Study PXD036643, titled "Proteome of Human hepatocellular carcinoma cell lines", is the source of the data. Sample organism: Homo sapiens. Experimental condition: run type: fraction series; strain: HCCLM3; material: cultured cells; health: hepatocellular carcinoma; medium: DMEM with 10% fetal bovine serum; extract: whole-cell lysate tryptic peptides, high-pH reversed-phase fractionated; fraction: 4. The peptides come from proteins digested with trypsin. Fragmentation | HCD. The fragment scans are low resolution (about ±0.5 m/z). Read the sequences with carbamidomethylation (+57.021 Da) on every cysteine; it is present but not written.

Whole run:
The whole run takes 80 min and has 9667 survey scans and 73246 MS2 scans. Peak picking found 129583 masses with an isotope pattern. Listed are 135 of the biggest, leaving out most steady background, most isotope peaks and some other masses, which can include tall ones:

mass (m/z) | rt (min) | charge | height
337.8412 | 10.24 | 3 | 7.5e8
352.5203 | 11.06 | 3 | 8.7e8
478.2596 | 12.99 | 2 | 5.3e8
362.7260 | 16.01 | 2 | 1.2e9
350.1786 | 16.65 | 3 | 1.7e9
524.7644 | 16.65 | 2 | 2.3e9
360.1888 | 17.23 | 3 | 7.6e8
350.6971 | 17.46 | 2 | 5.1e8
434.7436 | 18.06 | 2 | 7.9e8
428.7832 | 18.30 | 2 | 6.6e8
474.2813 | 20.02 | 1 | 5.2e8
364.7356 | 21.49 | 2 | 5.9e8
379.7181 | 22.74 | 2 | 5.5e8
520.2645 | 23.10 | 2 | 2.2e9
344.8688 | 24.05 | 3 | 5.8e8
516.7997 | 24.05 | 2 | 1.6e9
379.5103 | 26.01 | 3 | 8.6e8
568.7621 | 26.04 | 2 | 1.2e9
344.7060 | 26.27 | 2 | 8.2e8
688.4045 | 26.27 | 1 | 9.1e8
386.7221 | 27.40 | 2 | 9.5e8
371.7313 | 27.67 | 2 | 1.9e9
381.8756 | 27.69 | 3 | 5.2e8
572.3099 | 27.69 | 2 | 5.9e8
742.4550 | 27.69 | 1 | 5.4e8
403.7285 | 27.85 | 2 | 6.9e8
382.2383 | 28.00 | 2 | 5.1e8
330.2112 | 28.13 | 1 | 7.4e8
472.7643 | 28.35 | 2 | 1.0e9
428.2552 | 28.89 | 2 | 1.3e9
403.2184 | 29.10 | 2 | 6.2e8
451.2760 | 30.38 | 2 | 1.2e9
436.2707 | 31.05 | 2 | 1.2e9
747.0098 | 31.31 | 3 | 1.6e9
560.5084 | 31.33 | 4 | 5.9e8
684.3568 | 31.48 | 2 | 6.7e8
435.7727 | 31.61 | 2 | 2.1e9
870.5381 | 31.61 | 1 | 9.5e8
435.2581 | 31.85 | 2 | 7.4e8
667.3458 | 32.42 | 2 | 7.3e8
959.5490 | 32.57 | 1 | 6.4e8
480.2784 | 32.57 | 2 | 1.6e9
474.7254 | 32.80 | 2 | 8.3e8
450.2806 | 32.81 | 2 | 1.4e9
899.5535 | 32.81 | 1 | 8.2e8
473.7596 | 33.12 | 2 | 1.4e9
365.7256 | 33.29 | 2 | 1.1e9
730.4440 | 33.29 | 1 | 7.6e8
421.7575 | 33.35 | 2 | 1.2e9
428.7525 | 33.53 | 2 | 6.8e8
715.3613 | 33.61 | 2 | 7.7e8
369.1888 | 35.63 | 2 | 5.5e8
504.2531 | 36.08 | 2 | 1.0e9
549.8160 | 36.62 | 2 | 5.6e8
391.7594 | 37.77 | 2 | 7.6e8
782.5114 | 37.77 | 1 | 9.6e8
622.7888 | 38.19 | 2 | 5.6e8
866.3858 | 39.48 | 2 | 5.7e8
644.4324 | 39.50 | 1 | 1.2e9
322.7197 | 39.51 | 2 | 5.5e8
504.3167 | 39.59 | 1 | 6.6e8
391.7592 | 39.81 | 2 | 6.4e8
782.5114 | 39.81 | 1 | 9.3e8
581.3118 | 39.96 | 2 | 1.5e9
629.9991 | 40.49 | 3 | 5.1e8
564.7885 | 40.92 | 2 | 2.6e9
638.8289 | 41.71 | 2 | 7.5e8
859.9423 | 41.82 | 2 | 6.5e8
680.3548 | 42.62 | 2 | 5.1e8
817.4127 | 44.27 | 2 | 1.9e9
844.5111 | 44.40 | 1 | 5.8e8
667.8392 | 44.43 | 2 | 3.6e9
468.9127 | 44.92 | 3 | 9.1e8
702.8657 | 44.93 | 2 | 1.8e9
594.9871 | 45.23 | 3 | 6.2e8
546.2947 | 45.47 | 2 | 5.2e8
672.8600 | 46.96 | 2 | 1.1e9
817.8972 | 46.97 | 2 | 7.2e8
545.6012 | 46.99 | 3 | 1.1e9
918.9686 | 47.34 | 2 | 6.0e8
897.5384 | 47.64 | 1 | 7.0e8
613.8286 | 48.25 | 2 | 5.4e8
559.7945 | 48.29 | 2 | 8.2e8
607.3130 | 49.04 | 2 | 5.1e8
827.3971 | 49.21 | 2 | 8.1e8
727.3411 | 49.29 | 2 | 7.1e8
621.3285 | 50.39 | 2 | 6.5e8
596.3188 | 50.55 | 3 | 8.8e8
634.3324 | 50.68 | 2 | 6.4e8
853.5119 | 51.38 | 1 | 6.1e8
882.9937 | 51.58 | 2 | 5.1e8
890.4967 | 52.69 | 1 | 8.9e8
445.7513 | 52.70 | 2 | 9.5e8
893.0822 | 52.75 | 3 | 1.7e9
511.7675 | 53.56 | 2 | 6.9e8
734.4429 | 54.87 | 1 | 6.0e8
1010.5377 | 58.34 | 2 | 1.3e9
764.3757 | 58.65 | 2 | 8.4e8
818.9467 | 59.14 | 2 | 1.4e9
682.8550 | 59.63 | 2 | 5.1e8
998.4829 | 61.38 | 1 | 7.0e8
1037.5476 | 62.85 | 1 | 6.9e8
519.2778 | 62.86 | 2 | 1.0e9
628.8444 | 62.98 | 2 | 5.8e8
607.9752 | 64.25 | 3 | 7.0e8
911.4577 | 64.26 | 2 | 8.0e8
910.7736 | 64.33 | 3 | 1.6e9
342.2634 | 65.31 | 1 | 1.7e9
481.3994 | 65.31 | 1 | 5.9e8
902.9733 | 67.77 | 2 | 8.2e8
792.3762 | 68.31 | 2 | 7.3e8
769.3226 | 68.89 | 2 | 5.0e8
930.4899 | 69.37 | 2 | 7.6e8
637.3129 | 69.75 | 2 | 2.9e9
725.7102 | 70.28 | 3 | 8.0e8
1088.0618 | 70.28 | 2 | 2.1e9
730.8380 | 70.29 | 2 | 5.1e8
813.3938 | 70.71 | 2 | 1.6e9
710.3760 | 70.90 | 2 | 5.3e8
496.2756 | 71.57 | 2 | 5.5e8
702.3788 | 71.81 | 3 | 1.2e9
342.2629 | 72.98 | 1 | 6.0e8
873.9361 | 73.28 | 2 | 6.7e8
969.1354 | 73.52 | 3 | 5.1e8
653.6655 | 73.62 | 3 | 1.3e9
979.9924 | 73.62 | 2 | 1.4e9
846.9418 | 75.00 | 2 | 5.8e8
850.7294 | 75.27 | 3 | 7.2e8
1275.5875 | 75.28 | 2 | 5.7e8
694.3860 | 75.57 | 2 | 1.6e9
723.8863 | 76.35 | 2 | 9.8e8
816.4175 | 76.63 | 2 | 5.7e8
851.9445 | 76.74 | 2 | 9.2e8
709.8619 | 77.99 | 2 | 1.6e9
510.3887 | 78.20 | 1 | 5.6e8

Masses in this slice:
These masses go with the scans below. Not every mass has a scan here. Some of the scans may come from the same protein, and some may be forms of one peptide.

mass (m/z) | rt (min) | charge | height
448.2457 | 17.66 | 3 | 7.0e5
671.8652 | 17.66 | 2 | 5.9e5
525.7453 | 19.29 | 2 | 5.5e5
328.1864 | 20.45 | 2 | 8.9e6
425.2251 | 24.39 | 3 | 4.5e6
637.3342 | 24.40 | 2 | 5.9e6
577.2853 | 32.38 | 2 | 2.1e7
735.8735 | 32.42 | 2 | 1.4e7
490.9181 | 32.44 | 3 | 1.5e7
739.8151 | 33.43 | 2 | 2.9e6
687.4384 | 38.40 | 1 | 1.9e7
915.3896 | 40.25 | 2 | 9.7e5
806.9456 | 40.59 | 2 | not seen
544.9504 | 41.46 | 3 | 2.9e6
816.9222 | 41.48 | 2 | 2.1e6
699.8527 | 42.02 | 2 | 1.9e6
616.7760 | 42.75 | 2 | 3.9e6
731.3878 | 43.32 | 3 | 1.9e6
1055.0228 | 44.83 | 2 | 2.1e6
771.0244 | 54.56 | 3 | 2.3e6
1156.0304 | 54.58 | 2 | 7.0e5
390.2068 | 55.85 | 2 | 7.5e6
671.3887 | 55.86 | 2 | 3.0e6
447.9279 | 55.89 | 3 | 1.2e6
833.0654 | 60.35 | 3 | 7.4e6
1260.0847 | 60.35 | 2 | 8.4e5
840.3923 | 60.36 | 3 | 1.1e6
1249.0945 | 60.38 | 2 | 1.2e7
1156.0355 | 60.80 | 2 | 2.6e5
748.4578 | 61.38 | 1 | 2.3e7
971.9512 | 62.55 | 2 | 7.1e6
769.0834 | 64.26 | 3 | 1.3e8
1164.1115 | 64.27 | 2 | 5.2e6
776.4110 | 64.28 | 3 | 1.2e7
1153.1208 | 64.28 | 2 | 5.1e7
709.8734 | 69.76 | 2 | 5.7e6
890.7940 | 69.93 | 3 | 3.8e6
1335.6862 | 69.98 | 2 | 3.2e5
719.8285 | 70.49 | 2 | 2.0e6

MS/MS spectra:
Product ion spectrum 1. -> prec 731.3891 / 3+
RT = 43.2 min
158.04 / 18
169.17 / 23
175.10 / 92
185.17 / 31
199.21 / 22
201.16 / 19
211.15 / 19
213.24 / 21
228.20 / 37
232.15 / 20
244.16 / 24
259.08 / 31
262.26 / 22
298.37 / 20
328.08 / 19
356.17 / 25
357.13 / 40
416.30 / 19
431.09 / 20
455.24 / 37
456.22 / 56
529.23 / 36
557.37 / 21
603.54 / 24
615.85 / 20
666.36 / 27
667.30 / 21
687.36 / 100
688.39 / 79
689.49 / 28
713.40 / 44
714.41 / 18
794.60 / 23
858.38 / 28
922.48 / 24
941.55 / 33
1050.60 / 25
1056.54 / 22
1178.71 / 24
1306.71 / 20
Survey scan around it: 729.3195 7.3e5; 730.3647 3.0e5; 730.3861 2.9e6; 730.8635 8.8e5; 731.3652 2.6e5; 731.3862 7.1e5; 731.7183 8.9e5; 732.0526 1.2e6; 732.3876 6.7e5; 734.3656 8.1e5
Candidate sequences:
- VQDTEISLQQQQQHLQLR (0.90)
From: Nesprin-2 (SYNE2, Q8WXH0)
Peak assignments: {"175.10": "y1", "228.20": "b2", "529.23": "y4", "858.38": "a8", "666.36": "y5", "1050.60": "y8", "922.48": "y7", "1178.71": "y9", "794.60": "y6", "1306.71": "y10", "211.15": "b2-NH3", "416.30": "y3", "158.04": "y1-NH3"}

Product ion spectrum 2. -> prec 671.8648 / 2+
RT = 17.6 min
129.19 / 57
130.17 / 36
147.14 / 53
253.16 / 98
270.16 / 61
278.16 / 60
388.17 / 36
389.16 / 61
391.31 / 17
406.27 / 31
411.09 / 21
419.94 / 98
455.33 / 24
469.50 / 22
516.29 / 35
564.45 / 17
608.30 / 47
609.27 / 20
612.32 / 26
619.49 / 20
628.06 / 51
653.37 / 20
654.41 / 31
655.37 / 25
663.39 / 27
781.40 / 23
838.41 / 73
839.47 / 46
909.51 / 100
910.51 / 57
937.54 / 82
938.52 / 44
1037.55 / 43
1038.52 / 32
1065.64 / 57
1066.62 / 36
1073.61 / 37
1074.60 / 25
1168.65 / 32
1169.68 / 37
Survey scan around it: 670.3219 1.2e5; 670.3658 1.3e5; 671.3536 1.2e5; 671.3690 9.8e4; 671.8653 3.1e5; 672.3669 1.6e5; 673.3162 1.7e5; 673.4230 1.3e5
Candidate sequences:
- LRPASQQGVQMK (0.99)
From: Caspase recruitment domain-containing protein 6 (CARD6, Q9BX69)
Peak assignments: {"419.94": "b8++", "253.16": "b2-NH3", "937.54": "b9", "838.41": "b8", "270.16": "b2", "278.16": "y2", "1065.64": "b10", "129.19": "y1-H2O", "147.14": "y1", "839.47": "b8 isotope", "938.52": "b9 isotope", "1073.61": "y10", "388.17": "y3-H2O", "1066.62": "b10 isotope", "406.27": "y3", "1074.60": "y10 isotope", "781.40": "b7", "469.50": "b9++", "653.37": "b6", "391.31": "b7++"}

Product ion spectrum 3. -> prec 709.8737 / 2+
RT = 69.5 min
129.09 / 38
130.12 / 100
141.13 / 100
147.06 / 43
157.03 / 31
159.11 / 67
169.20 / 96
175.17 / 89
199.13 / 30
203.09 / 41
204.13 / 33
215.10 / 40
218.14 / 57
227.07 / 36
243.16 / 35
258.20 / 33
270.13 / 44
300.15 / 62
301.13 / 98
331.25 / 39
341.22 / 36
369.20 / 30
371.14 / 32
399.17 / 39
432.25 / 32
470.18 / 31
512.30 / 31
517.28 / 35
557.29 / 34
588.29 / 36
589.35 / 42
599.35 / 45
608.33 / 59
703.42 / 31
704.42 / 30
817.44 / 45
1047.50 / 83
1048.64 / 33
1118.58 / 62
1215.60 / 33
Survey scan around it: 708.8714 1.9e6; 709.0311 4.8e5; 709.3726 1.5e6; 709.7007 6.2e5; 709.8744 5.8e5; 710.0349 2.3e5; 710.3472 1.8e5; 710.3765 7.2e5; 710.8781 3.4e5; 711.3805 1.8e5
Candidate sequences:
- MAPPSAPLPAQGPGK (0.90)
From: Zinc finger protein 689 (ZNF689, Q96CS4)
Peak assignments: {"301.13": "y3", "175.17": "a2", "1118.58": "b12", "300.15": "b3", "147.06": "y1", "203.09": "b2", "129.09": "y1-H2O", "557.29": "y6", "1215.60": "b13", "369.20": "a4", "199.13": "b4++"}

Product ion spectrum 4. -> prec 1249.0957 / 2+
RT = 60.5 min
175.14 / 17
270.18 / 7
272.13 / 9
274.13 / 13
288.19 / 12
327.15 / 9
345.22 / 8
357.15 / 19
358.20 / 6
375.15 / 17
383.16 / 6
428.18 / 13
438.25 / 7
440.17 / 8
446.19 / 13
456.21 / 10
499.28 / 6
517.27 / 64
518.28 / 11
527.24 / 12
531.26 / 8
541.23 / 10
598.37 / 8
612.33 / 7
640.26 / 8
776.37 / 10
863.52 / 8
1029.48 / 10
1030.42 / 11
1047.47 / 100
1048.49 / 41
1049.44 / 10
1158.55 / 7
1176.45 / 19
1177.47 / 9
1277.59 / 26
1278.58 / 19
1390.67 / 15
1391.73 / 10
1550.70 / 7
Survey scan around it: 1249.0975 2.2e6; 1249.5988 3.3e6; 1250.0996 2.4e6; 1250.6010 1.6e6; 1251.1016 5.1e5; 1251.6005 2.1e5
Candidate sequences:
- LASGETVAAFCLTEPSSGSDAASIR (0.99)
From: Very long-chain specific acyl-CoA dehydrogenase, mitochondrial (ACADVL, P49748)
Peak assignments: {"1047.47": "y11", "517.27": "y5", "1048.49": "y11 isotope", "1277.59": "y13", "1278.58": "y13 isotope", "1176.45": "y12", "357.15": "y3-H2O", "375.15": "y3", "175.14": "y1", "1390.67": "y14", "428.18": "y4-H2O", "446.19": "y4", "288.19": "y2", "1030.42": "y11-NH3", "518.28": "y5 isotope", "1029.48": "y11-H2O", "776.37": "y8", "541.23": "b6-H2O", "1391.73": "y14 isotope", "272.13": "b3", "1177.47": "y12 isotope", "640.26": "b7-H2O", "531.26": "a6", "863.52": "y9", "440.17": "b5-H2O", "270.18": "y2-H2O", "1158.55": "y12-H2O", "1550.70": "y15", "499.28": "y5-H2O"}

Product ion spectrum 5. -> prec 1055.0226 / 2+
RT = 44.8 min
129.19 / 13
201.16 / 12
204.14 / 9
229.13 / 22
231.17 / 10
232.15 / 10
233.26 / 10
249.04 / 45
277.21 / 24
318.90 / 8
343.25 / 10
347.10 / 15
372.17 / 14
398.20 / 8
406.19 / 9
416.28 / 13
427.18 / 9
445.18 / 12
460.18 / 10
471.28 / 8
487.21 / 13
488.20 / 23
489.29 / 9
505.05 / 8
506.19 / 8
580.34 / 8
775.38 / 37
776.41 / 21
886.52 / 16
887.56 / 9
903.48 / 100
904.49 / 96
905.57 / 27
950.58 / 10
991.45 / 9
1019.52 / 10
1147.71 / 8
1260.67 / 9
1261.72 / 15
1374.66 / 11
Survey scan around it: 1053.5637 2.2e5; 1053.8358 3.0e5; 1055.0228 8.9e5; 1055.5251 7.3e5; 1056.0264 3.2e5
Candidate sequences:
- EFIDACLNKDPSFRPTAK (0.90)
From: Serine/threonine-protein kinase 26 (STK26, Q9P289)
Peak assignments: {"903.48": "y8", "249.04": "a2", "277.21": "b2", "886.52": "y8-NH3", "372.17": "b3-H2O", "129.19": "y1-H2O", "487.21": "b4-H2O", "416.28": "y4", "201.16": "y2-NH3", "1260.67": "y11", "887.56": "y8-NH3 isotope", "505.05": "b4", "398.20": "y4-H2O"}

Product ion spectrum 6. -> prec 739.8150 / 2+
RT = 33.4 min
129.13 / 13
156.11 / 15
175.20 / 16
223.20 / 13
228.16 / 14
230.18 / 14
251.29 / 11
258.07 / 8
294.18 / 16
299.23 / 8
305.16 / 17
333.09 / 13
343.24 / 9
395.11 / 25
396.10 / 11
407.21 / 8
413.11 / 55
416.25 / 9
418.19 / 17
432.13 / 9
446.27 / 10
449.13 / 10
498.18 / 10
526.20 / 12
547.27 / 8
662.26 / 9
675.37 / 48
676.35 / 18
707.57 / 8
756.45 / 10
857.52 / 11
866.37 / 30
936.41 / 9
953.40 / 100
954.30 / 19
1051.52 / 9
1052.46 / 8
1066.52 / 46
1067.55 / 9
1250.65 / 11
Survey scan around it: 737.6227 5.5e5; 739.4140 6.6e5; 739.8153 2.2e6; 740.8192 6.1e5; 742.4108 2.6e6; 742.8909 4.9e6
Candidate sequences:
- CDHLSGFNVCNR (0.99)
From: Splicing factor 3B subunit 6 (SF3B6, Q9Y3B4)
Peak assignments: {"953.40": "y8", "413.11": "b3", "1066.52": "y9", "866.37": "y7", "395.11": "b3-H2O", "954.30": "y8 isotope", "175.20": "y1", "526.20": "b4", "498.18": "a4", "449.13": "y3", "1067.55": "y9 isotope", "432.13": "y3-NH3", "936.41": "y8-NH3", "662.26": "y5", "258.07": "b2-H2O"}

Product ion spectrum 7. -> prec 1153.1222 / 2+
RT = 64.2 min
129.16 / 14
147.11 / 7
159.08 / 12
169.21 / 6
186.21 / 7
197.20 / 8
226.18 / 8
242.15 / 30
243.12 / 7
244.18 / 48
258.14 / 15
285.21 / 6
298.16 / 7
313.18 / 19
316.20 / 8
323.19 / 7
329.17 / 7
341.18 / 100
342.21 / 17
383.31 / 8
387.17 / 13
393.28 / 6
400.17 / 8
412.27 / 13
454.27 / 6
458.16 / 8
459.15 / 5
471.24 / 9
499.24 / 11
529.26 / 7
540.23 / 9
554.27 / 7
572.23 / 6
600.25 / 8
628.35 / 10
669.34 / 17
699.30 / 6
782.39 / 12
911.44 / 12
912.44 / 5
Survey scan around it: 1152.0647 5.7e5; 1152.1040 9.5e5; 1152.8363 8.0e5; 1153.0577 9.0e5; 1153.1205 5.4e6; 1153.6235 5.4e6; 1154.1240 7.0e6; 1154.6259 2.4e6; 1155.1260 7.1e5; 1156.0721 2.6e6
Candidate sequences:
- AAVAWEAGKPLSIEEIEVAPPK (0.90)
From: Alcohol dehydrogenase class-3 (ADH5, P11766)
Peak assignments: {"341.18": "y3", "244.18": "y2", "242.15": "b3", "313.18": "b4", "129.16": "y1-H2O", "412.27": "y4", "159.08": "imm(W)", "499.24": "b5", "628.35": "b6", "471.24": "a5", "226.18": "y2-H2O", "600.25": "a6", "147.11": "y1", "323.19": "y3-H2O", "699.30": "b7", "285.21": "a4"}

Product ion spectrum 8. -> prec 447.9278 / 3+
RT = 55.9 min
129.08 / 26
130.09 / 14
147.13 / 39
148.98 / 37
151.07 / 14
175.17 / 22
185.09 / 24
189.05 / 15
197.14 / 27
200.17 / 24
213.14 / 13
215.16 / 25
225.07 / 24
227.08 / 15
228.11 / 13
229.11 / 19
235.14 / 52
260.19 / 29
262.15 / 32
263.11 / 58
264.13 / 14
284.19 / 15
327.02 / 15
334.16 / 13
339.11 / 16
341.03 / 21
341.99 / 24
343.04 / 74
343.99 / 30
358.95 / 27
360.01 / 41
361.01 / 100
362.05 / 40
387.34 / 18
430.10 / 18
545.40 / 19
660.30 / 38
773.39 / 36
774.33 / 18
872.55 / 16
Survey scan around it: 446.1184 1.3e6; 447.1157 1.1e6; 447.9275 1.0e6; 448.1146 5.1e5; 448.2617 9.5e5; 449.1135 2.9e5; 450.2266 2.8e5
Candidate sequences:
- ELNLVLDEIKR (0.99)
From: Alpha-1,3-mannosyl-glycoprotein 4-beta-N-acetylglucosaminyltransferase B (MGAT4B, Q9UQ53)
Peak assignments: {"660.30": "y5", "773.39": "y6", "215.16": "a2", "341.99": "b6++", "225.07": "b2-H2O", "175.17": "y1", "545.40": "y4", "387.34": "y6++", "774.33": "y6 isotope", "339.11": "b3-H2O", "872.55": "y7"}

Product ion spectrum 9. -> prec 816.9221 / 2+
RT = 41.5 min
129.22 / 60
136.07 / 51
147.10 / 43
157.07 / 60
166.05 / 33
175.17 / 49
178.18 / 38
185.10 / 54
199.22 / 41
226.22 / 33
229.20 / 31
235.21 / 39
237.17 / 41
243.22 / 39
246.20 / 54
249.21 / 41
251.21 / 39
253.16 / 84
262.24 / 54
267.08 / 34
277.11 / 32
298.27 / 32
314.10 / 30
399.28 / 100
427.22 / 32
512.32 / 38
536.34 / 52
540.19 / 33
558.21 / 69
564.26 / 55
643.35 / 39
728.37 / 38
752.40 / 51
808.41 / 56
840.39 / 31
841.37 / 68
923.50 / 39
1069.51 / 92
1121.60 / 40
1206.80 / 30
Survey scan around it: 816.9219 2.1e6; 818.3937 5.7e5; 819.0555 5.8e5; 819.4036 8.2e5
Candidate sequences:
- IALEHPMLTDIHDK (0.99)
From: Muskelin (MKLN1, Q9UL63)
Peak assignments: {"399.28": "y3", "1069.51": "y9", "841.37": "y7", "157.07": "a2", "564.26": "b5", "262.24": "y2", "185.10": "b2", "536.34": "a5", "147.10": "y1", "1121.60": "b10", "643.35": "b6-H2O", "728.37": "y6", "512.32": "y4", "427.22": "b4", "298.27": "b3", "314.10": "y5++"}

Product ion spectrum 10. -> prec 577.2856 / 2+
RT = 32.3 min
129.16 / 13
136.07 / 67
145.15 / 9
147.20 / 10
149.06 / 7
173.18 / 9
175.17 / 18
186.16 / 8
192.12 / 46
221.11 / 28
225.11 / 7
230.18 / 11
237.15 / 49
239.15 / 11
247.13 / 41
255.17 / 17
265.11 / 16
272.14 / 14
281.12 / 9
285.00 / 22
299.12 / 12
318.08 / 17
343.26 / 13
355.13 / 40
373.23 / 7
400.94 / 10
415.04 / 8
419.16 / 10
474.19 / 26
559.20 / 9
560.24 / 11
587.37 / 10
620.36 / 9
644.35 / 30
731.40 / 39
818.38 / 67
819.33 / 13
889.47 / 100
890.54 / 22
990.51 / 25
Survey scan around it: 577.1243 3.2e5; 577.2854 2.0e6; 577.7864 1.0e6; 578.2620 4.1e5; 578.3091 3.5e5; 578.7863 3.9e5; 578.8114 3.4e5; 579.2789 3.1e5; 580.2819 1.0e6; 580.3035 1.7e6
Candidate sequences:
- YTASSGLMAPR (0.99)
From: V-type proton ATPase subunit S1 (ATP6AP1, Q15904)
Peak assignments: {"889.47": "y9", "818.38": "y8", "237.15": "a2", "247.13": "b2-H2O", "731.40": "y7", "644.35": "y6", "474.19": "y4", "990.51": "y10", "890.54": "y9 isotope", "175.17": "y1", "318.08": "b3-H2O", "255.17": "y2-NH3", "265.11": "b2", "272.14": "y2", "819.33": "y8 isotope", "343.26": "y3", "587.37": "y5"}

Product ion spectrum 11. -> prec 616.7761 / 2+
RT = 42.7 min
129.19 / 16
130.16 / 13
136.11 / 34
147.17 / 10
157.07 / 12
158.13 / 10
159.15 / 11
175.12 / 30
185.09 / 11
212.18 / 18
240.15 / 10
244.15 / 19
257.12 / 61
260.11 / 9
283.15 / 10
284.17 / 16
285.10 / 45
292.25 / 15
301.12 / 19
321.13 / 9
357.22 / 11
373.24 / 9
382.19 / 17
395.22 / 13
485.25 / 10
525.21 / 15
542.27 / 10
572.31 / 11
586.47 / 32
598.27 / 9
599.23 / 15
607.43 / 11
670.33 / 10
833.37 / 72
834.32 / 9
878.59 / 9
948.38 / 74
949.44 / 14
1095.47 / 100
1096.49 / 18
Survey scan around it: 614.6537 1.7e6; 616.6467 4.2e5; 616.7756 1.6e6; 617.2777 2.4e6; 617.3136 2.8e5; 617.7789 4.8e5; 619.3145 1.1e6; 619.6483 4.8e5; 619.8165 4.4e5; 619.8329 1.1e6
Candidate sequences:
- HFDYQFGYR (0.99)
From: La-related protein 1 (LARP1, Q6PKG0)
Peak assignments: {"1095.47": "y8", "948.38": "y7", "833.37": "y6", "257.12": "a2", "285.10": "b2", "136.11": "imm(Y)", "175.12": "y1", "1096.49": "y8 isotope", "382.19": "b3-H2O", "525.21": "y4-NH3", "949.44": "y7 isotope", "395.22": "y3", "157.07": "y1-H2O", "670.33": "y5", "542.27": "y4", "321.13": "y2-NH3", "834.32": "y6 isotope"}

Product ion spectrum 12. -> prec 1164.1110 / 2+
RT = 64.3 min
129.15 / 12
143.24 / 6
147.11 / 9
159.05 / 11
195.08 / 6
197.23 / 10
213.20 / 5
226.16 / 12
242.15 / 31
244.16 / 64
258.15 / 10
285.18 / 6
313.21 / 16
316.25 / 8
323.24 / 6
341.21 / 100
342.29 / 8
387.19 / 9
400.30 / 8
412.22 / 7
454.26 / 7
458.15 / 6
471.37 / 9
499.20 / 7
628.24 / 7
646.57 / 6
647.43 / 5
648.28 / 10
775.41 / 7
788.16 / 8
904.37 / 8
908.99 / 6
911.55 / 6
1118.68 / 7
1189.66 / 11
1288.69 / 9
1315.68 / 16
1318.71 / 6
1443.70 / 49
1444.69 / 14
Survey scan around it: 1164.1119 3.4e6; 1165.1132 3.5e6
Against scan 7, this peptide measures about 21.98 Da heavier. The peaks in common include that scan's b3, b4, b5, b6, y1, y2, y3 and y4.
Candidate sequences:
- AAVAWEAGKPLSIEEIEVAPPK plus a sodium ion in place of a proton (+21.982 Da), site not determined (0.90)
From: Alcohol dehydrogenase class-3 (ADH5, P11766)
Peak assignments: {"341.21": "y3", "244.16": "y2", "1443.70": "y13", "242.15": "b3", "313.21": "b4", "1444.69": "y13 isotope", "129.15": "y1-H2O", "226.16": "y2-H2O", "159.05": "imm(W)", "471.37": "a5", "147.11": "y1", "904.37": "y8", "412.22": "y4", "628.24": "b6", "775.41": "y7", "499.20": "b5", "908.99": "b17++", "285.18": "a4", "143.24": "b2", "323.24": "y3-H2O"}

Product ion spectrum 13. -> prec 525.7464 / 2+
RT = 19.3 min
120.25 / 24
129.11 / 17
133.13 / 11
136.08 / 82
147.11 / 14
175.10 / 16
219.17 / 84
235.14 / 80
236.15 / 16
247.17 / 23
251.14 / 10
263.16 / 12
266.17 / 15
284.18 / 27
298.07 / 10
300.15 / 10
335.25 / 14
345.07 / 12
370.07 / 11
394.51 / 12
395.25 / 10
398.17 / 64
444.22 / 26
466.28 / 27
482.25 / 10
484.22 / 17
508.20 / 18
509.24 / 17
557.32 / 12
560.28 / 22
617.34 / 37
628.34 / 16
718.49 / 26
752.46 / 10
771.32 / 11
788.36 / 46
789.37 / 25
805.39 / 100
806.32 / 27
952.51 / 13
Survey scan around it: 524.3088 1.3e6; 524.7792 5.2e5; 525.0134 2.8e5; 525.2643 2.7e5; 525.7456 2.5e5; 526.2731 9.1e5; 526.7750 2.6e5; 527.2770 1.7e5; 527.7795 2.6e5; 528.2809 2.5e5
Candidate sequences:
- YVCALCHK (0.99)
From: Transcription factor E4F1 (E4F1, Q66K89)
Peak assignments: {"235.14": "a2", "788.36": "y6", "284.18": "y2", "444.22": "y3", "789.37": "y6 isotope", "129.11": "y1-H2O", "628.34": "y5", "266.17": "y2-H2O", "147.11": "y1", "557.32": "y4", "263.16": "b2", "771.32": "y6-NH3", "395.25": "a3"}

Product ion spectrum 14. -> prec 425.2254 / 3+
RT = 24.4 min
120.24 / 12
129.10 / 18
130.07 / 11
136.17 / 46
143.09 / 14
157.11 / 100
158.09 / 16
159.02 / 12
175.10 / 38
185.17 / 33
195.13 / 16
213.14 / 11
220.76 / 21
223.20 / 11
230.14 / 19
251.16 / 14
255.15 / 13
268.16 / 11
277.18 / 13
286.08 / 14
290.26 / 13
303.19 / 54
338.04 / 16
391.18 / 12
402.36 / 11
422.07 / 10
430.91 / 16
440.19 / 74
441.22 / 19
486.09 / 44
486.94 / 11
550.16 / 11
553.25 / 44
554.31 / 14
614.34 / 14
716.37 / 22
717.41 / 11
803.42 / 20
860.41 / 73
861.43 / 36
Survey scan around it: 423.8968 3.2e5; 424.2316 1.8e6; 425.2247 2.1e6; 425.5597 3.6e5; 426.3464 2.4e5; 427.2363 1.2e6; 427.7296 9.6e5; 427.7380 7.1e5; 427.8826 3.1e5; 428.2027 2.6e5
Candidate sequences:
- ALTQGSYLHQR (0.99)
From: Telomere length regulation protein TEL2 homolog (TELO2, Q9Y4R8)
Peak assignments: {"157.11": "a2 or y1-H2O", "440.19": "y3", "860.41": "y7", "303.19": "y2", "136.17": "imm(Y)", "486.09": "b9++", "553.25": "y4", "175.10": "y1", "861.43": "y7 isotope", "185.17": "b2", "716.37": "y5", "220.76": "y3++", "803.42": "y6", "441.22": "y3 isotope", "430.91": "y7++", "286.08": "b3", "554.31": "y4 isotope", "277.18": "y4++", "402.36": "y6++", "550.16": "b10++", "717.41": "y5 isotope", "268.16": "b3-H2O"}

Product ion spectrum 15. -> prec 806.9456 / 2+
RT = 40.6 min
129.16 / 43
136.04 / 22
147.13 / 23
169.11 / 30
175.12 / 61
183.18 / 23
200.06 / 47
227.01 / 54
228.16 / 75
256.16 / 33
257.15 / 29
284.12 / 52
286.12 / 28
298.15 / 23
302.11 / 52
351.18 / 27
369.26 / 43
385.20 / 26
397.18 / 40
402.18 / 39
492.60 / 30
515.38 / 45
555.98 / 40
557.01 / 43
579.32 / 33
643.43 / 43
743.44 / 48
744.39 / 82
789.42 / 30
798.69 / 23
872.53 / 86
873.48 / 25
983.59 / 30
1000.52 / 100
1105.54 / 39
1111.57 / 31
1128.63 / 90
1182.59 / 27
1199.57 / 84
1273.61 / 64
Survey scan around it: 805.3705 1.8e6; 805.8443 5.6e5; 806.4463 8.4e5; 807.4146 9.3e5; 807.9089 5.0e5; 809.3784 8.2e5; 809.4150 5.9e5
Candidate sequences:
- ILLQYLKQESIDK + a sodium ion in place of a proton (+21.982 Da) (site open) (0.80)
From: Sentrin-specific protease 1 (SENP1, Q9P0U3), if the peptide is right
Peak assignments: {"1000.52": "b8", "872.53": "b7", "744.39": "b6", "1273.61": "y10", "227.01": "b2", "284.12": "y2", "129.16": "y1-H2O", "397.18": "y3", "983.59": "b8-NH3", "873.48": "b7 isotope", "147.13": "y1", "798.69": "parent-NH3++", "136.04": "imm(Y)"}

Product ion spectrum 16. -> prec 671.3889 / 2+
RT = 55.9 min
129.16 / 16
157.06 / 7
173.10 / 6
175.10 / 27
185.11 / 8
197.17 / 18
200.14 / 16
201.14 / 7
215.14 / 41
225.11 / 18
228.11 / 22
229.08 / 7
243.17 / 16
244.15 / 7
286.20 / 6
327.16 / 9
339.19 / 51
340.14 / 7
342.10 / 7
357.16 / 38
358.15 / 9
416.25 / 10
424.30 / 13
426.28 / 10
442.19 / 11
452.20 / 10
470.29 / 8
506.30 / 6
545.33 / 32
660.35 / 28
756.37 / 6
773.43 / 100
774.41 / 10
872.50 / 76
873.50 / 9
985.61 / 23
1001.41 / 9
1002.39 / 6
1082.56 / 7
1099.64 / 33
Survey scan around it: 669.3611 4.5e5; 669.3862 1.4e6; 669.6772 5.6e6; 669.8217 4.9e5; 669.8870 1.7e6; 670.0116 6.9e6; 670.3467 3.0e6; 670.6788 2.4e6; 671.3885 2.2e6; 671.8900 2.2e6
The same neutral mass as scan 8, at another charge and at about the same time. The peaks in common include scan 8's y1, y4, y5, y6 and y7.
Candidate sequences:
- ELNLVLDEIKR (0.99)
From: Alpha-1,3-mannosyl-glycoprotein 4-beta-N-acetylglucosaminyltransferase B (MGAT4B, Q9UQ53)
Peak assignments: {"773.43": "y6", "872.50": "y7", "339.19": "b3-H2O", "215.14": "a2", "357.16": "b3", "1099.64": "y9", "545.33": "y4", "660.35": "y5", "175.10": "y1", "985.61": "y8", "225.11": "b2-H2O", "243.17": "b2", "442.19": "a4", "452.20": "b4-H2O", "774.41": "y6 isotope", "416.25": "y3", "358.15": "b3 isotope", "873.50": "y7 isotope", "470.29": "b4", "1082.56": "y9-NH3", "157.06": "y1-H2O", "286.20": "y2-NH3", "756.37": "y6-NH3"}

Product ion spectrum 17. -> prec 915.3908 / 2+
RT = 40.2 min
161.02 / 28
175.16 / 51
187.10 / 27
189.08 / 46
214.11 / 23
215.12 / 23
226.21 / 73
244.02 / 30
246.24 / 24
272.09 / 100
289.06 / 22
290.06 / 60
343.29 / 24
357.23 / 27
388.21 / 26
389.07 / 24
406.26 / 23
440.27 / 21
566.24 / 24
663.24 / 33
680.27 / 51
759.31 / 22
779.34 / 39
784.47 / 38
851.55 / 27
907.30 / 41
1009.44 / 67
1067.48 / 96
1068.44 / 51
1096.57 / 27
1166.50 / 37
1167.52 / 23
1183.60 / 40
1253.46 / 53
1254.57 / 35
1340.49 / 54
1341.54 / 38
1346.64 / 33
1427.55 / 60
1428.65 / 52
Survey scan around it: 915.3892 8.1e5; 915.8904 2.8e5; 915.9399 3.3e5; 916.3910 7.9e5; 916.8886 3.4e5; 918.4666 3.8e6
Candidate sequences:
- GMTLSSSVCQVNCCAR (0.99)
From: Mitotic checkpoint serine/threonine-protein kinase BUB1 beta (BUB1B, O60566)
Peak assignments: {"272.09": "b3-H2O", "1067.48": "y8", "1427.55": "y12", "290.06": "b3", "1340.49": "y11", "1253.46": "y10", "1428.65": "y12 isotope", "1068.44": "y8 isotope", "175.16": "y1", "680.27": "y5", "189.08": "b2", "907.30": "y7", "779.34": "y6", "1341.54": "y11 isotope", "1166.50": "y9", "1254.57": "y10 isotope", "663.24": "y5-NH3", "161.02": "a2", "388.21": "y3-H2O", "246.24": "y2", "566.24": "y4", "406.26": "y3", "1167.52": "y9 isotope"}

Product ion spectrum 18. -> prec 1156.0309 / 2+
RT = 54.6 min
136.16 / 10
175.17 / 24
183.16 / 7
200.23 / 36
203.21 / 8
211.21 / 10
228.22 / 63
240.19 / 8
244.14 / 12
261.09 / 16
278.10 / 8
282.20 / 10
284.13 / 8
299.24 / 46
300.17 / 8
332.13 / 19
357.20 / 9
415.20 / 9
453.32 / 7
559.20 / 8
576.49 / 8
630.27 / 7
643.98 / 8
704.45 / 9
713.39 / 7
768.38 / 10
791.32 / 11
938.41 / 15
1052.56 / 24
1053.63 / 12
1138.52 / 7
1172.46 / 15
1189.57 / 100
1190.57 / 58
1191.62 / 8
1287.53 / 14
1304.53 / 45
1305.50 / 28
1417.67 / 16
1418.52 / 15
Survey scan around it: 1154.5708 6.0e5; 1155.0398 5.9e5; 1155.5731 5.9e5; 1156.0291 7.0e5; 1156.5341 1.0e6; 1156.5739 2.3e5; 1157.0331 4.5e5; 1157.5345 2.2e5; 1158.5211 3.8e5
Candidate sequences:
- NLAMEATYIN(+0.98)HNFSQQCLR (0.85)
- NLAMEATYINHN(+0.98)FSQQCLR (0.10)
These differ only in where the modification sits.
From: Eukaryotic translation initiation factor 3 subunit D (EIF3D, O15371)
Peak assignments (best match): {"1189.57": "y9", "228.22": "b2", "1190.57": "y9 isotope", "299.24": "b3", "1304.53": "y10", "200.23": "a2", "1305.50": "y10 isotope", "175.17": "y1", "1052.56": "y8", "1417.67": "y11", "1418.52": "y11 isotope", "1172.46": "y9-NH3", "938.41": "y7", "1287.53": "y10-NH3", "1053.63": "y8 isotope", "791.32": "y6", "211.21": "b2-NH3", "282.20": "b3-NH3", "136.16": "imm(Y)", "704.45": "y5", "576.49": "y4", "643.98": "y10-H2O++", "559.20": "b5", "713.39": "b7-H2O", "630.27": "b6"}

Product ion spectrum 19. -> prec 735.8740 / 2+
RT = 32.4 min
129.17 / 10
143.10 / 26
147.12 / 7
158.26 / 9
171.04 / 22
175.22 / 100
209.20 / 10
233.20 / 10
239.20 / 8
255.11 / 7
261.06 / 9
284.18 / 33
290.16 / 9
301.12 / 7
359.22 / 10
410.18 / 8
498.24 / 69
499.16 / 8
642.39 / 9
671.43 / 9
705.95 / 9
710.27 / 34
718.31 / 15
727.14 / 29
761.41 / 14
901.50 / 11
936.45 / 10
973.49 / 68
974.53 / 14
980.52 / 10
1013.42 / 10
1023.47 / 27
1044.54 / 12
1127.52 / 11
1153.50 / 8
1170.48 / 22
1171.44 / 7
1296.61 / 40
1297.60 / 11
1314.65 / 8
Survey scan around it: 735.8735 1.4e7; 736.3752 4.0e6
Candidate sequences:
- GLLFSSRPDAHDR (0.99)
From: DNA polymerase delta catalytic subunit (POLD1, P28340)
Peak assignments: {"175.22": "y1", "498.24": "y4", "973.49": "b9", "1296.61": "b12", "710.27": "y6", "284.18": "b3", "727.14": "parent-H2O++", "1023.47": "y9-NH3", "143.10": "a2", "171.04": "b2", "1170.48": "y10-NH3", "761.41": "b7", "974.53": "b9 isotope", "1044.54": "b10", "1297.60": "b12 isotope", "936.45": "y8-NH3", "290.16": "y2", "499.16": "y4 isotope", "1153.50": "a11", "410.18": "y3-NH3", "1171.44": "y10-NH3 isotope"}

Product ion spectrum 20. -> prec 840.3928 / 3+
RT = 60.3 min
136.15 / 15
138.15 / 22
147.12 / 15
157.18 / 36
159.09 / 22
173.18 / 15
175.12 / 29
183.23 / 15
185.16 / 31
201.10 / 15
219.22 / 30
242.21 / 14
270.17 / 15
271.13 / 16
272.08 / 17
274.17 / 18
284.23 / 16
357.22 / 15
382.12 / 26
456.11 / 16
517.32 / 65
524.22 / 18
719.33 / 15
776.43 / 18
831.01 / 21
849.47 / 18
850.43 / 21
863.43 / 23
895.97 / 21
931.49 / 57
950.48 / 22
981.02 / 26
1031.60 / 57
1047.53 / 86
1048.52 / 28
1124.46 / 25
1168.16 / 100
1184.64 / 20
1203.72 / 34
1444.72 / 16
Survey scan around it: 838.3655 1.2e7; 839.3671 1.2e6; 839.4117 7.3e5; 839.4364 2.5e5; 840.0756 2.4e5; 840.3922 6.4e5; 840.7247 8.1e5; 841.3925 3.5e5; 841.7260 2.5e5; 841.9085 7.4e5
Against scan 4, this peptide measures about 21.98 Da heavier. Recurring here: that scan's b3, y1, y5, y8, y9 and y11.
Candidate sequences:
- LASGETVAAFCLTEPSSGSDAASIR and a sodium ion in place of a proton (+21.982 Da), position not fixed by the fragments (0.90)
From: Very long-chain specific acyl-CoA dehydrogenase, mitochondrial (ACADVL, P49748)
Peak assignments: {"1168.16": "y23++", "1047.53": "y11", "517.32": "y5", "931.49": "y18++", "1031.60": "y20++", "157.18": "a2", "1203.72": "y24++", "185.16": "b2", "175.12": "y1", "1048.52": "y11 isotope", "981.02": "y19++", "1124.46": "y22++", "863.43": "y9", "950.48": "y10", "895.97": "y17++", "524.22": "y11++", "776.43": "y8", "272.08": "b3", "271.13": "y2-NH3 or b6-H2O++", "270.17": "y2-H2O", "719.33": "y7", "357.22": "y3-H2O"}

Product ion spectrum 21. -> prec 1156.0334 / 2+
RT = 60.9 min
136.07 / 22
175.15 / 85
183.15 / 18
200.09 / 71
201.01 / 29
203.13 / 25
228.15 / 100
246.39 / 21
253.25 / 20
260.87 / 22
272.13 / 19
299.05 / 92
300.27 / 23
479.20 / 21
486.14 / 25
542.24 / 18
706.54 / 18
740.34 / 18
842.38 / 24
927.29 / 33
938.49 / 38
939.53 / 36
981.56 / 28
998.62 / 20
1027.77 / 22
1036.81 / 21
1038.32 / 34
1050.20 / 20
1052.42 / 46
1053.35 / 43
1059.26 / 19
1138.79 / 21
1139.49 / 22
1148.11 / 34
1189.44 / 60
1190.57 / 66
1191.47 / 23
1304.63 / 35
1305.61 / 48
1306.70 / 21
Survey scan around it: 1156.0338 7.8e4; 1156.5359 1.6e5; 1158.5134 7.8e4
The same precursor as scan 18, but 6 min later. A modification may sit on another residue here, which would move the fragments between the two sites. The peaks in common include that scan's b2, b3, y1, y7 and y10.
Candidate sequences:
- NLAMEATYINHN(+0.98)FSQQCLR (0.50)
- NLAMEATYIN(+0.98)HNFSQQCLR (0.25)
- NLAMEATYINHNFSQ(+0.98)QCLR (0.05)
- NLAMEATYINHNFSQQ(+0.98)CLR (0.05)
These differ only in where the modification sits.
From: Eukaryotic translation initiation factor 3 subunit D (EIF3D, O15371)
Peak assignments (best match): {"228.15": "b2", "299.05": "b3", "175.15": "y1", "200.09": "a2", "1190.57": "y9", "938.49": "y7", "1304.63": "y10", "1191.47": "y9 isotope", "136.07": "imm(Y)", "542.24": "b5-NH3"}

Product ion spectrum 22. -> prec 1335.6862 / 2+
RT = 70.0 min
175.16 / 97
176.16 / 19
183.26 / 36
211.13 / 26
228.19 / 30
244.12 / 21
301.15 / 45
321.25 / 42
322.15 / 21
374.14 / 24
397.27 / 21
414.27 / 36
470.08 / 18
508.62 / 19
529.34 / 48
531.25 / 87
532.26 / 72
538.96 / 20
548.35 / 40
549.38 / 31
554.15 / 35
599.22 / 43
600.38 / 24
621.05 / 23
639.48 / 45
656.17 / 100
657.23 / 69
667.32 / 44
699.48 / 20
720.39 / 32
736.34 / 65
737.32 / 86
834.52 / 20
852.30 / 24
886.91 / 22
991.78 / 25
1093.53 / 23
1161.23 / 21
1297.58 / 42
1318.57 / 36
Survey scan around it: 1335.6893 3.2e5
Candidate sequences:
- ETDAHLANPVLPDEVLQEAVPGSIR (0.90)
From: General transcription and DNA repair factor IIH helicase subunit XPD (ERCC2, P18074)
Peak assignments: {"175.16": "y1", "529.34": "y5", "667.32": "b6", "1297.58": "y12", "414.27": "y4-H2O", "554.15": "b5", "720.39": "b7-H2O", "852.30": "b8", "699.48": "y7", "834.52": "b8-H2O"}

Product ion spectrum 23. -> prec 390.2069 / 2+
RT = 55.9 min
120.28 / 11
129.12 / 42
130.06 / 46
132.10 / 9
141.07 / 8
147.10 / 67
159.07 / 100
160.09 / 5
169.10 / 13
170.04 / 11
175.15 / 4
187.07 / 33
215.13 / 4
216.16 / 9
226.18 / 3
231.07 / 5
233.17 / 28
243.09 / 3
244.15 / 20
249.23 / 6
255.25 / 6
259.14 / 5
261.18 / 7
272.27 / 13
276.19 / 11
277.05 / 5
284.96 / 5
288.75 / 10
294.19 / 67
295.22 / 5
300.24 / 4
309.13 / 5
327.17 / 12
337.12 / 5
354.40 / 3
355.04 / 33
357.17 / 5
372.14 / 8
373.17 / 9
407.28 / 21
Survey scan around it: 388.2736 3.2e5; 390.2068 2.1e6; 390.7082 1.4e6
Candidate sequences:
- KDKM(+15.99)GGK (0.70)
- LTSAMTR (0.05)
Another sequence also explains some of the peaks.
From: Dynein axonemal assembly factor 19 (DNAAF19, Q8IW40), if the peptide is right
Peak assignments (best match): {"147.10": "y1", "129.12": "y1-H2O", "244.15": "b2", "216.16": "a2", "372.14": "b3", "261.18": "y3", "226.18": "b2-H2O"}

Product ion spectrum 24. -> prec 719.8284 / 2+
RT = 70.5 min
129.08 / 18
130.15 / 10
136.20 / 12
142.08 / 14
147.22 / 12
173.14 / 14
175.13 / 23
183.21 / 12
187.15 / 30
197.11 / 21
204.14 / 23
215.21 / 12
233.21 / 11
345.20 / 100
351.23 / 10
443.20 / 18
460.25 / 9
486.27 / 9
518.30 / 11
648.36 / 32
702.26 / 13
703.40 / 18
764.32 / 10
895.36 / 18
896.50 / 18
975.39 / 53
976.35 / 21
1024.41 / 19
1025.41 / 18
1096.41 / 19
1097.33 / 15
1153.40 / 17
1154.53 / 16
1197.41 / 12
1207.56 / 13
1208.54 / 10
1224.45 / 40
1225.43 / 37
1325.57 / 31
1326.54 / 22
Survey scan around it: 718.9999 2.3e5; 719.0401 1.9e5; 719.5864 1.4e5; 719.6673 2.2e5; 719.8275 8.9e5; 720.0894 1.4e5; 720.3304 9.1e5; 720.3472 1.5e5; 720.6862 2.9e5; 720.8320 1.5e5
Candidate sequences:
- ITAEEMYDIFGK and a sodium ion in place of a proton (+21.982 Da), position not fixed by the fragments (0.90)
From: Splicing factor 3B subunit 6 (SF3B6, Q9Y3B4)
Peak assignments: {"975.39": "b8", "1224.45": "y10", "1225.43": "y10 isotope", "1325.57": "y11", "187.15": "a2", "204.14": "y2", "1326.54": "y11 isotope", "197.11": "b2-H2O", "976.35": "b8 isotope", "1024.41": "y8", "895.36": "y7", "129.08": "y1-H2O", "1153.40": "y9", "1154.53": "y9 isotope", "1207.56": "y10-NH3 or a10", "215.21": "b2", "147.22": "y1", "136.20": "imm(Y)", "351.23": "y3", "764.32": "y6"}

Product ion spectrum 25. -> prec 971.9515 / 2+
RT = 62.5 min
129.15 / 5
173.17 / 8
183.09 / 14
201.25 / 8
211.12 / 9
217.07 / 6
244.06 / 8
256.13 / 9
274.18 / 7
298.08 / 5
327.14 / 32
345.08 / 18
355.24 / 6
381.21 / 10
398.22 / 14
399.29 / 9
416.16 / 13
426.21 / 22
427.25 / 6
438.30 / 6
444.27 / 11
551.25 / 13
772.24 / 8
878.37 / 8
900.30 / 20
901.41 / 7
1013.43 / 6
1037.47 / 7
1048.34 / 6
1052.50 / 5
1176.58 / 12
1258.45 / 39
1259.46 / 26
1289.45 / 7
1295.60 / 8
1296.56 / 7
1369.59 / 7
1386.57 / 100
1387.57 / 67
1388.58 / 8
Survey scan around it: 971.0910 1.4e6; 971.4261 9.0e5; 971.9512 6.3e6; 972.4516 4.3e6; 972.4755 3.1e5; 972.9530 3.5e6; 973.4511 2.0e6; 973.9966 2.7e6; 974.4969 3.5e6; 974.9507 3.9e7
Candidate sequences:
- AGDTVIPLYIPQCGECK plus a sodium ion in place of a proton (+21.982 Da), site not determined (0.90)
From: Alcohol dehydrogenase class-3 (ADH5, P11766)
Peak assignments: {"1386.57": "y11", "1387.57": "y11 isotope", "327.14": "b4-H2O", "426.21": "b5-H2O", "900.30": "y7", "345.08": "b4", "416.16": "a5", "1176.58": "y9", "444.27": "b5", "244.06": "b3", "901.41": "y7 isotope", "1289.45": "y10", "1369.59": "y11-NH3", "1013.43": "y8", "427.25": "b5-H2O isotope"}

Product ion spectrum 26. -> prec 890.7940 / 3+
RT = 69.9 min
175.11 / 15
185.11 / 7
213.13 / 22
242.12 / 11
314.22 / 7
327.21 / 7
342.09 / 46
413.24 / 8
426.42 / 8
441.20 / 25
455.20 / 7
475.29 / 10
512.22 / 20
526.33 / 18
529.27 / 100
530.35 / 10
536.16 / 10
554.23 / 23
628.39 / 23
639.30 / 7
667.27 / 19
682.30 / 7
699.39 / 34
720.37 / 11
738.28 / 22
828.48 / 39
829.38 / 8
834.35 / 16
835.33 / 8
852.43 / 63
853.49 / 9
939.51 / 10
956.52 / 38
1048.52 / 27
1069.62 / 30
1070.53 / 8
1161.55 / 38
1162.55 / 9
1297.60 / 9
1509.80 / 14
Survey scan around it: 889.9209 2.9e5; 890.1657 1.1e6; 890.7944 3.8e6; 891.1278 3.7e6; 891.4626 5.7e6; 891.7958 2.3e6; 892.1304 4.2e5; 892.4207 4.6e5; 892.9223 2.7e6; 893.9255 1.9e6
The same neutral mass as scan 22, in a different charge state and at about the same time. Recurring here: scan 22's b5, b6, b8, y1, y5, y7 and y12.
Candidate sequences:
- ETDAHLANPVLPDEVLQEAVPGSIR (0.99)
From: General transcription and DNA repair factor IIH helicase subunit XPD (ERCC2, P18074)
Peak assignments: {"529.27": "y5", "852.43": "b8", "828.48": "y8", "956.52": "y9", "1161.55": "b11", "699.39": "y7", "1069.62": "y10", "1048.52": "b10", "554.23": "b5", "628.39": "y6", "738.28": "b7", "213.13": "b2-H2O", "512.22": "y5-NH3", "667.27": "b6", "526.33": "a5 or y10-H2O++", "834.35": "b8-H2O", "175.11": "y1", "1509.80": "y14", "720.37": "b7-H2O", "475.29": "b9++", "939.51": "y9-NH3", "530.35": "y5 isotope", "536.16": "b5-H2O", "853.49": "b8 isotope", "1162.55": "b11 isotope", "1297.60": "y12", "1070.53": "y10 isotope", "829.38": "y8 isotope", "639.30": "a6", "682.30": "y7-NH3"}

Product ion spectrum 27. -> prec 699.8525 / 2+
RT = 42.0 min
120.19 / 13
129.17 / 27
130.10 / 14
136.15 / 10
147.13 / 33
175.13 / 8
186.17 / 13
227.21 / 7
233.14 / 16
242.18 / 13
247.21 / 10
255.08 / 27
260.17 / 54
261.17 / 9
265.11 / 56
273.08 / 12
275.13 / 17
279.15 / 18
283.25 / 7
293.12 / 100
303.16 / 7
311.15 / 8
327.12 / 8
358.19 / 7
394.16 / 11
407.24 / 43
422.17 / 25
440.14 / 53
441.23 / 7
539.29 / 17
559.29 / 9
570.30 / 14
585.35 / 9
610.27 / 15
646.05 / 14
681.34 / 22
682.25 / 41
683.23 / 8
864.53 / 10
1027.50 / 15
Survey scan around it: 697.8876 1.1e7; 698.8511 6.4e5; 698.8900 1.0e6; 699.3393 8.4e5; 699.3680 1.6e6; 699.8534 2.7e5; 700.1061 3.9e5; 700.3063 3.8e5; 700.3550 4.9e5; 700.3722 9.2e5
Candidate sequences:
- ANSVYGFTGAQVGK (0.99)
From: DNA polymerase delta catalytic subunit (POLD1, P28340)
Peak assignments: {"147.13": "y1", "129.17": "y1-H2O", "255.08": "b3-H2O", "1027.50": "y10", "120.19": "imm(F)", "186.17": "b2 or y2-H2O", "273.08": "b3", "864.53": "y9", "136.15": "imm(Y)", "559.29": "y6", "303.16": "y3"}

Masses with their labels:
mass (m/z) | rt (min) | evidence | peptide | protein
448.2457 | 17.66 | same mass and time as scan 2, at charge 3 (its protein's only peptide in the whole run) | LRPASQQGVQMK | CARD6 (rests on one peptide)
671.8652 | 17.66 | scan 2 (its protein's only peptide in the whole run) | LRPASQQGVQMK | CARD6 (rests on one peptide)
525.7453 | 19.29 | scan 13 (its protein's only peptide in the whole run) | YVCALCHK | E4F1 (rests on one peptide)
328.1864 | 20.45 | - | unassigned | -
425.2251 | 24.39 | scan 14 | ALTQGSYLHQR | TELO2
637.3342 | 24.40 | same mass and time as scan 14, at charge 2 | ALTQGSYLHQR | TELO2
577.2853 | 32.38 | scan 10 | YTASSGLMAPR | ATP6AP1
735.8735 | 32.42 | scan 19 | GLLFSSRPDAHDR | POLD1
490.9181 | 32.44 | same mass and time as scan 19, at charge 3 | GLLFSSRPDAHDR | POLD1
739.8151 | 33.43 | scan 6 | CDHLSGFNVCNR | SF3B6
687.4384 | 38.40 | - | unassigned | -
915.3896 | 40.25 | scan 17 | GMTLSSSVCQVNCCAR | BUB1B
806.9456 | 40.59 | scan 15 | ILLQYLKQESIDK with a sodium ion in place of a proton (+21.982 Da); the site is not settled (uncertain) | SENP1, if the peptide is right
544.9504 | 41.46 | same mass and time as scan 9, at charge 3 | IALEHPMLTDIHDK | MKLN1
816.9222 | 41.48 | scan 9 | IALEHPMLTDIHDK | MKLN1
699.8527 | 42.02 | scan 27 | ANSVYGFTGAQVGK | POLD1
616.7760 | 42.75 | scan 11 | HFDYQFGYR | LARP1
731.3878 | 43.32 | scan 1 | VQDTEISLQQQQQHLQLR | SYNE2
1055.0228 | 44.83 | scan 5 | EFIDACLNKDPSFRPTAK | STK26
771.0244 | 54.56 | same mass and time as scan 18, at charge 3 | NLAMEATYIN(+0.98)HNFSQQCLR (site uncertain) | EIF3D
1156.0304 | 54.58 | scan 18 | NLAMEATYIN(+0.98)HNFSQQCLR (site uncertain) | EIF3D
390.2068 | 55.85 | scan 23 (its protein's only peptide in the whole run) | KDKM(+15.99)GGK (uncertain) | DNAAF19, if the peptide is right (rests on one peptide)
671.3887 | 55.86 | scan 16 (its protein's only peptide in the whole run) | ELNLVLDEIKR | MGAT4B (rests on one peptide)
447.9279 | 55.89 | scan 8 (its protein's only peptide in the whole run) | ELNLVLDEIKR | MGAT4B (rests on one peptide)
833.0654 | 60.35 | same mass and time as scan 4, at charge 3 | LASGETVAAFCLTEPSSGSDAASIR | ACADVL
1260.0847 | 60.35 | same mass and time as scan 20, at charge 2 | LASGETVAAFCLTEPSSGSDAASIR with a sodium ion in place of a proton (+21.982 Da); the site is not settled | ACADVL
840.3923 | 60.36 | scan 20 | LASGETVAAFCLTEPSSGSDAASIR, carrying a sodium ion in place of a proton (+21.982 Da) at an undetermined site | ACADVL
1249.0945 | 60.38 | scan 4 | LASGETVAAFCLTEPSSGSDAASIR | ACADVL
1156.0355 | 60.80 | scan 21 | NLAMEATYINHN(+0.98)FSQQCLR (site uncertain) | EIF3D
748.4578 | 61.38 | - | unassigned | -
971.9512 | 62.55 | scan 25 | AGDTVIPLYIPQCGECK and a sodium ion in place of a proton (+21.982 Da), position not fixed by the fragments | ADH5
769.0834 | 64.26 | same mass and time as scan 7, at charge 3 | AAVAWEAGKPLSIEEIEVAPPK | ADH5
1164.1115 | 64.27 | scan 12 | AAVAWEAGKPLSIEEIEVAPPK + a sodium ion in place of a proton (+21.982 Da) (site open) | ADH5
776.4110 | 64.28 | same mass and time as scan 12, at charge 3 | AAVAWEAGKPLSIEEIEVAPPK, carrying a sodium ion in place of a proton (+21.982 Da) at an undetermined site | ADH5
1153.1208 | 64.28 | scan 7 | AAVAWEAGKPLSIEEIEVAPPK | ADH5
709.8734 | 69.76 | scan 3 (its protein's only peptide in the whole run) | MAPPSAPLPAQGPGK | ZNF689 (rests on one peptide)
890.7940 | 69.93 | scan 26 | ETDAHLANPVLPDEVLQEAVPGSIR | ERCC2
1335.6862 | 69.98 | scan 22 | ETDAHLANPVLPDEVLQEAVPGSIR | ERCC2
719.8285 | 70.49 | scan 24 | ITAEEMYDIFGK, carrying a sodium ion in place of a proton (+21.982 Da) at an undetermined site | SF3B6

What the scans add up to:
- Scans 6 and 24: 2 peptides of Splicing factor 3B subunit 6 (SF3B6, Q9Y3B4). These scans cover residues 30-41 and 74-85 of its 125 residues.
- Scans 7, 12 and 25: 2 peptides of Alcohol dehydrogenase class-3 (ADH5, P11766). These scans cover residues 10-31 and 85-101 of its 374 residues.
- Scans 19 and 27: 2 peptides of DNA polymerase delta catalytic subunit (POLD1, P28340). These scans cover residues 697-710 and 811-823 of its 1107 residues.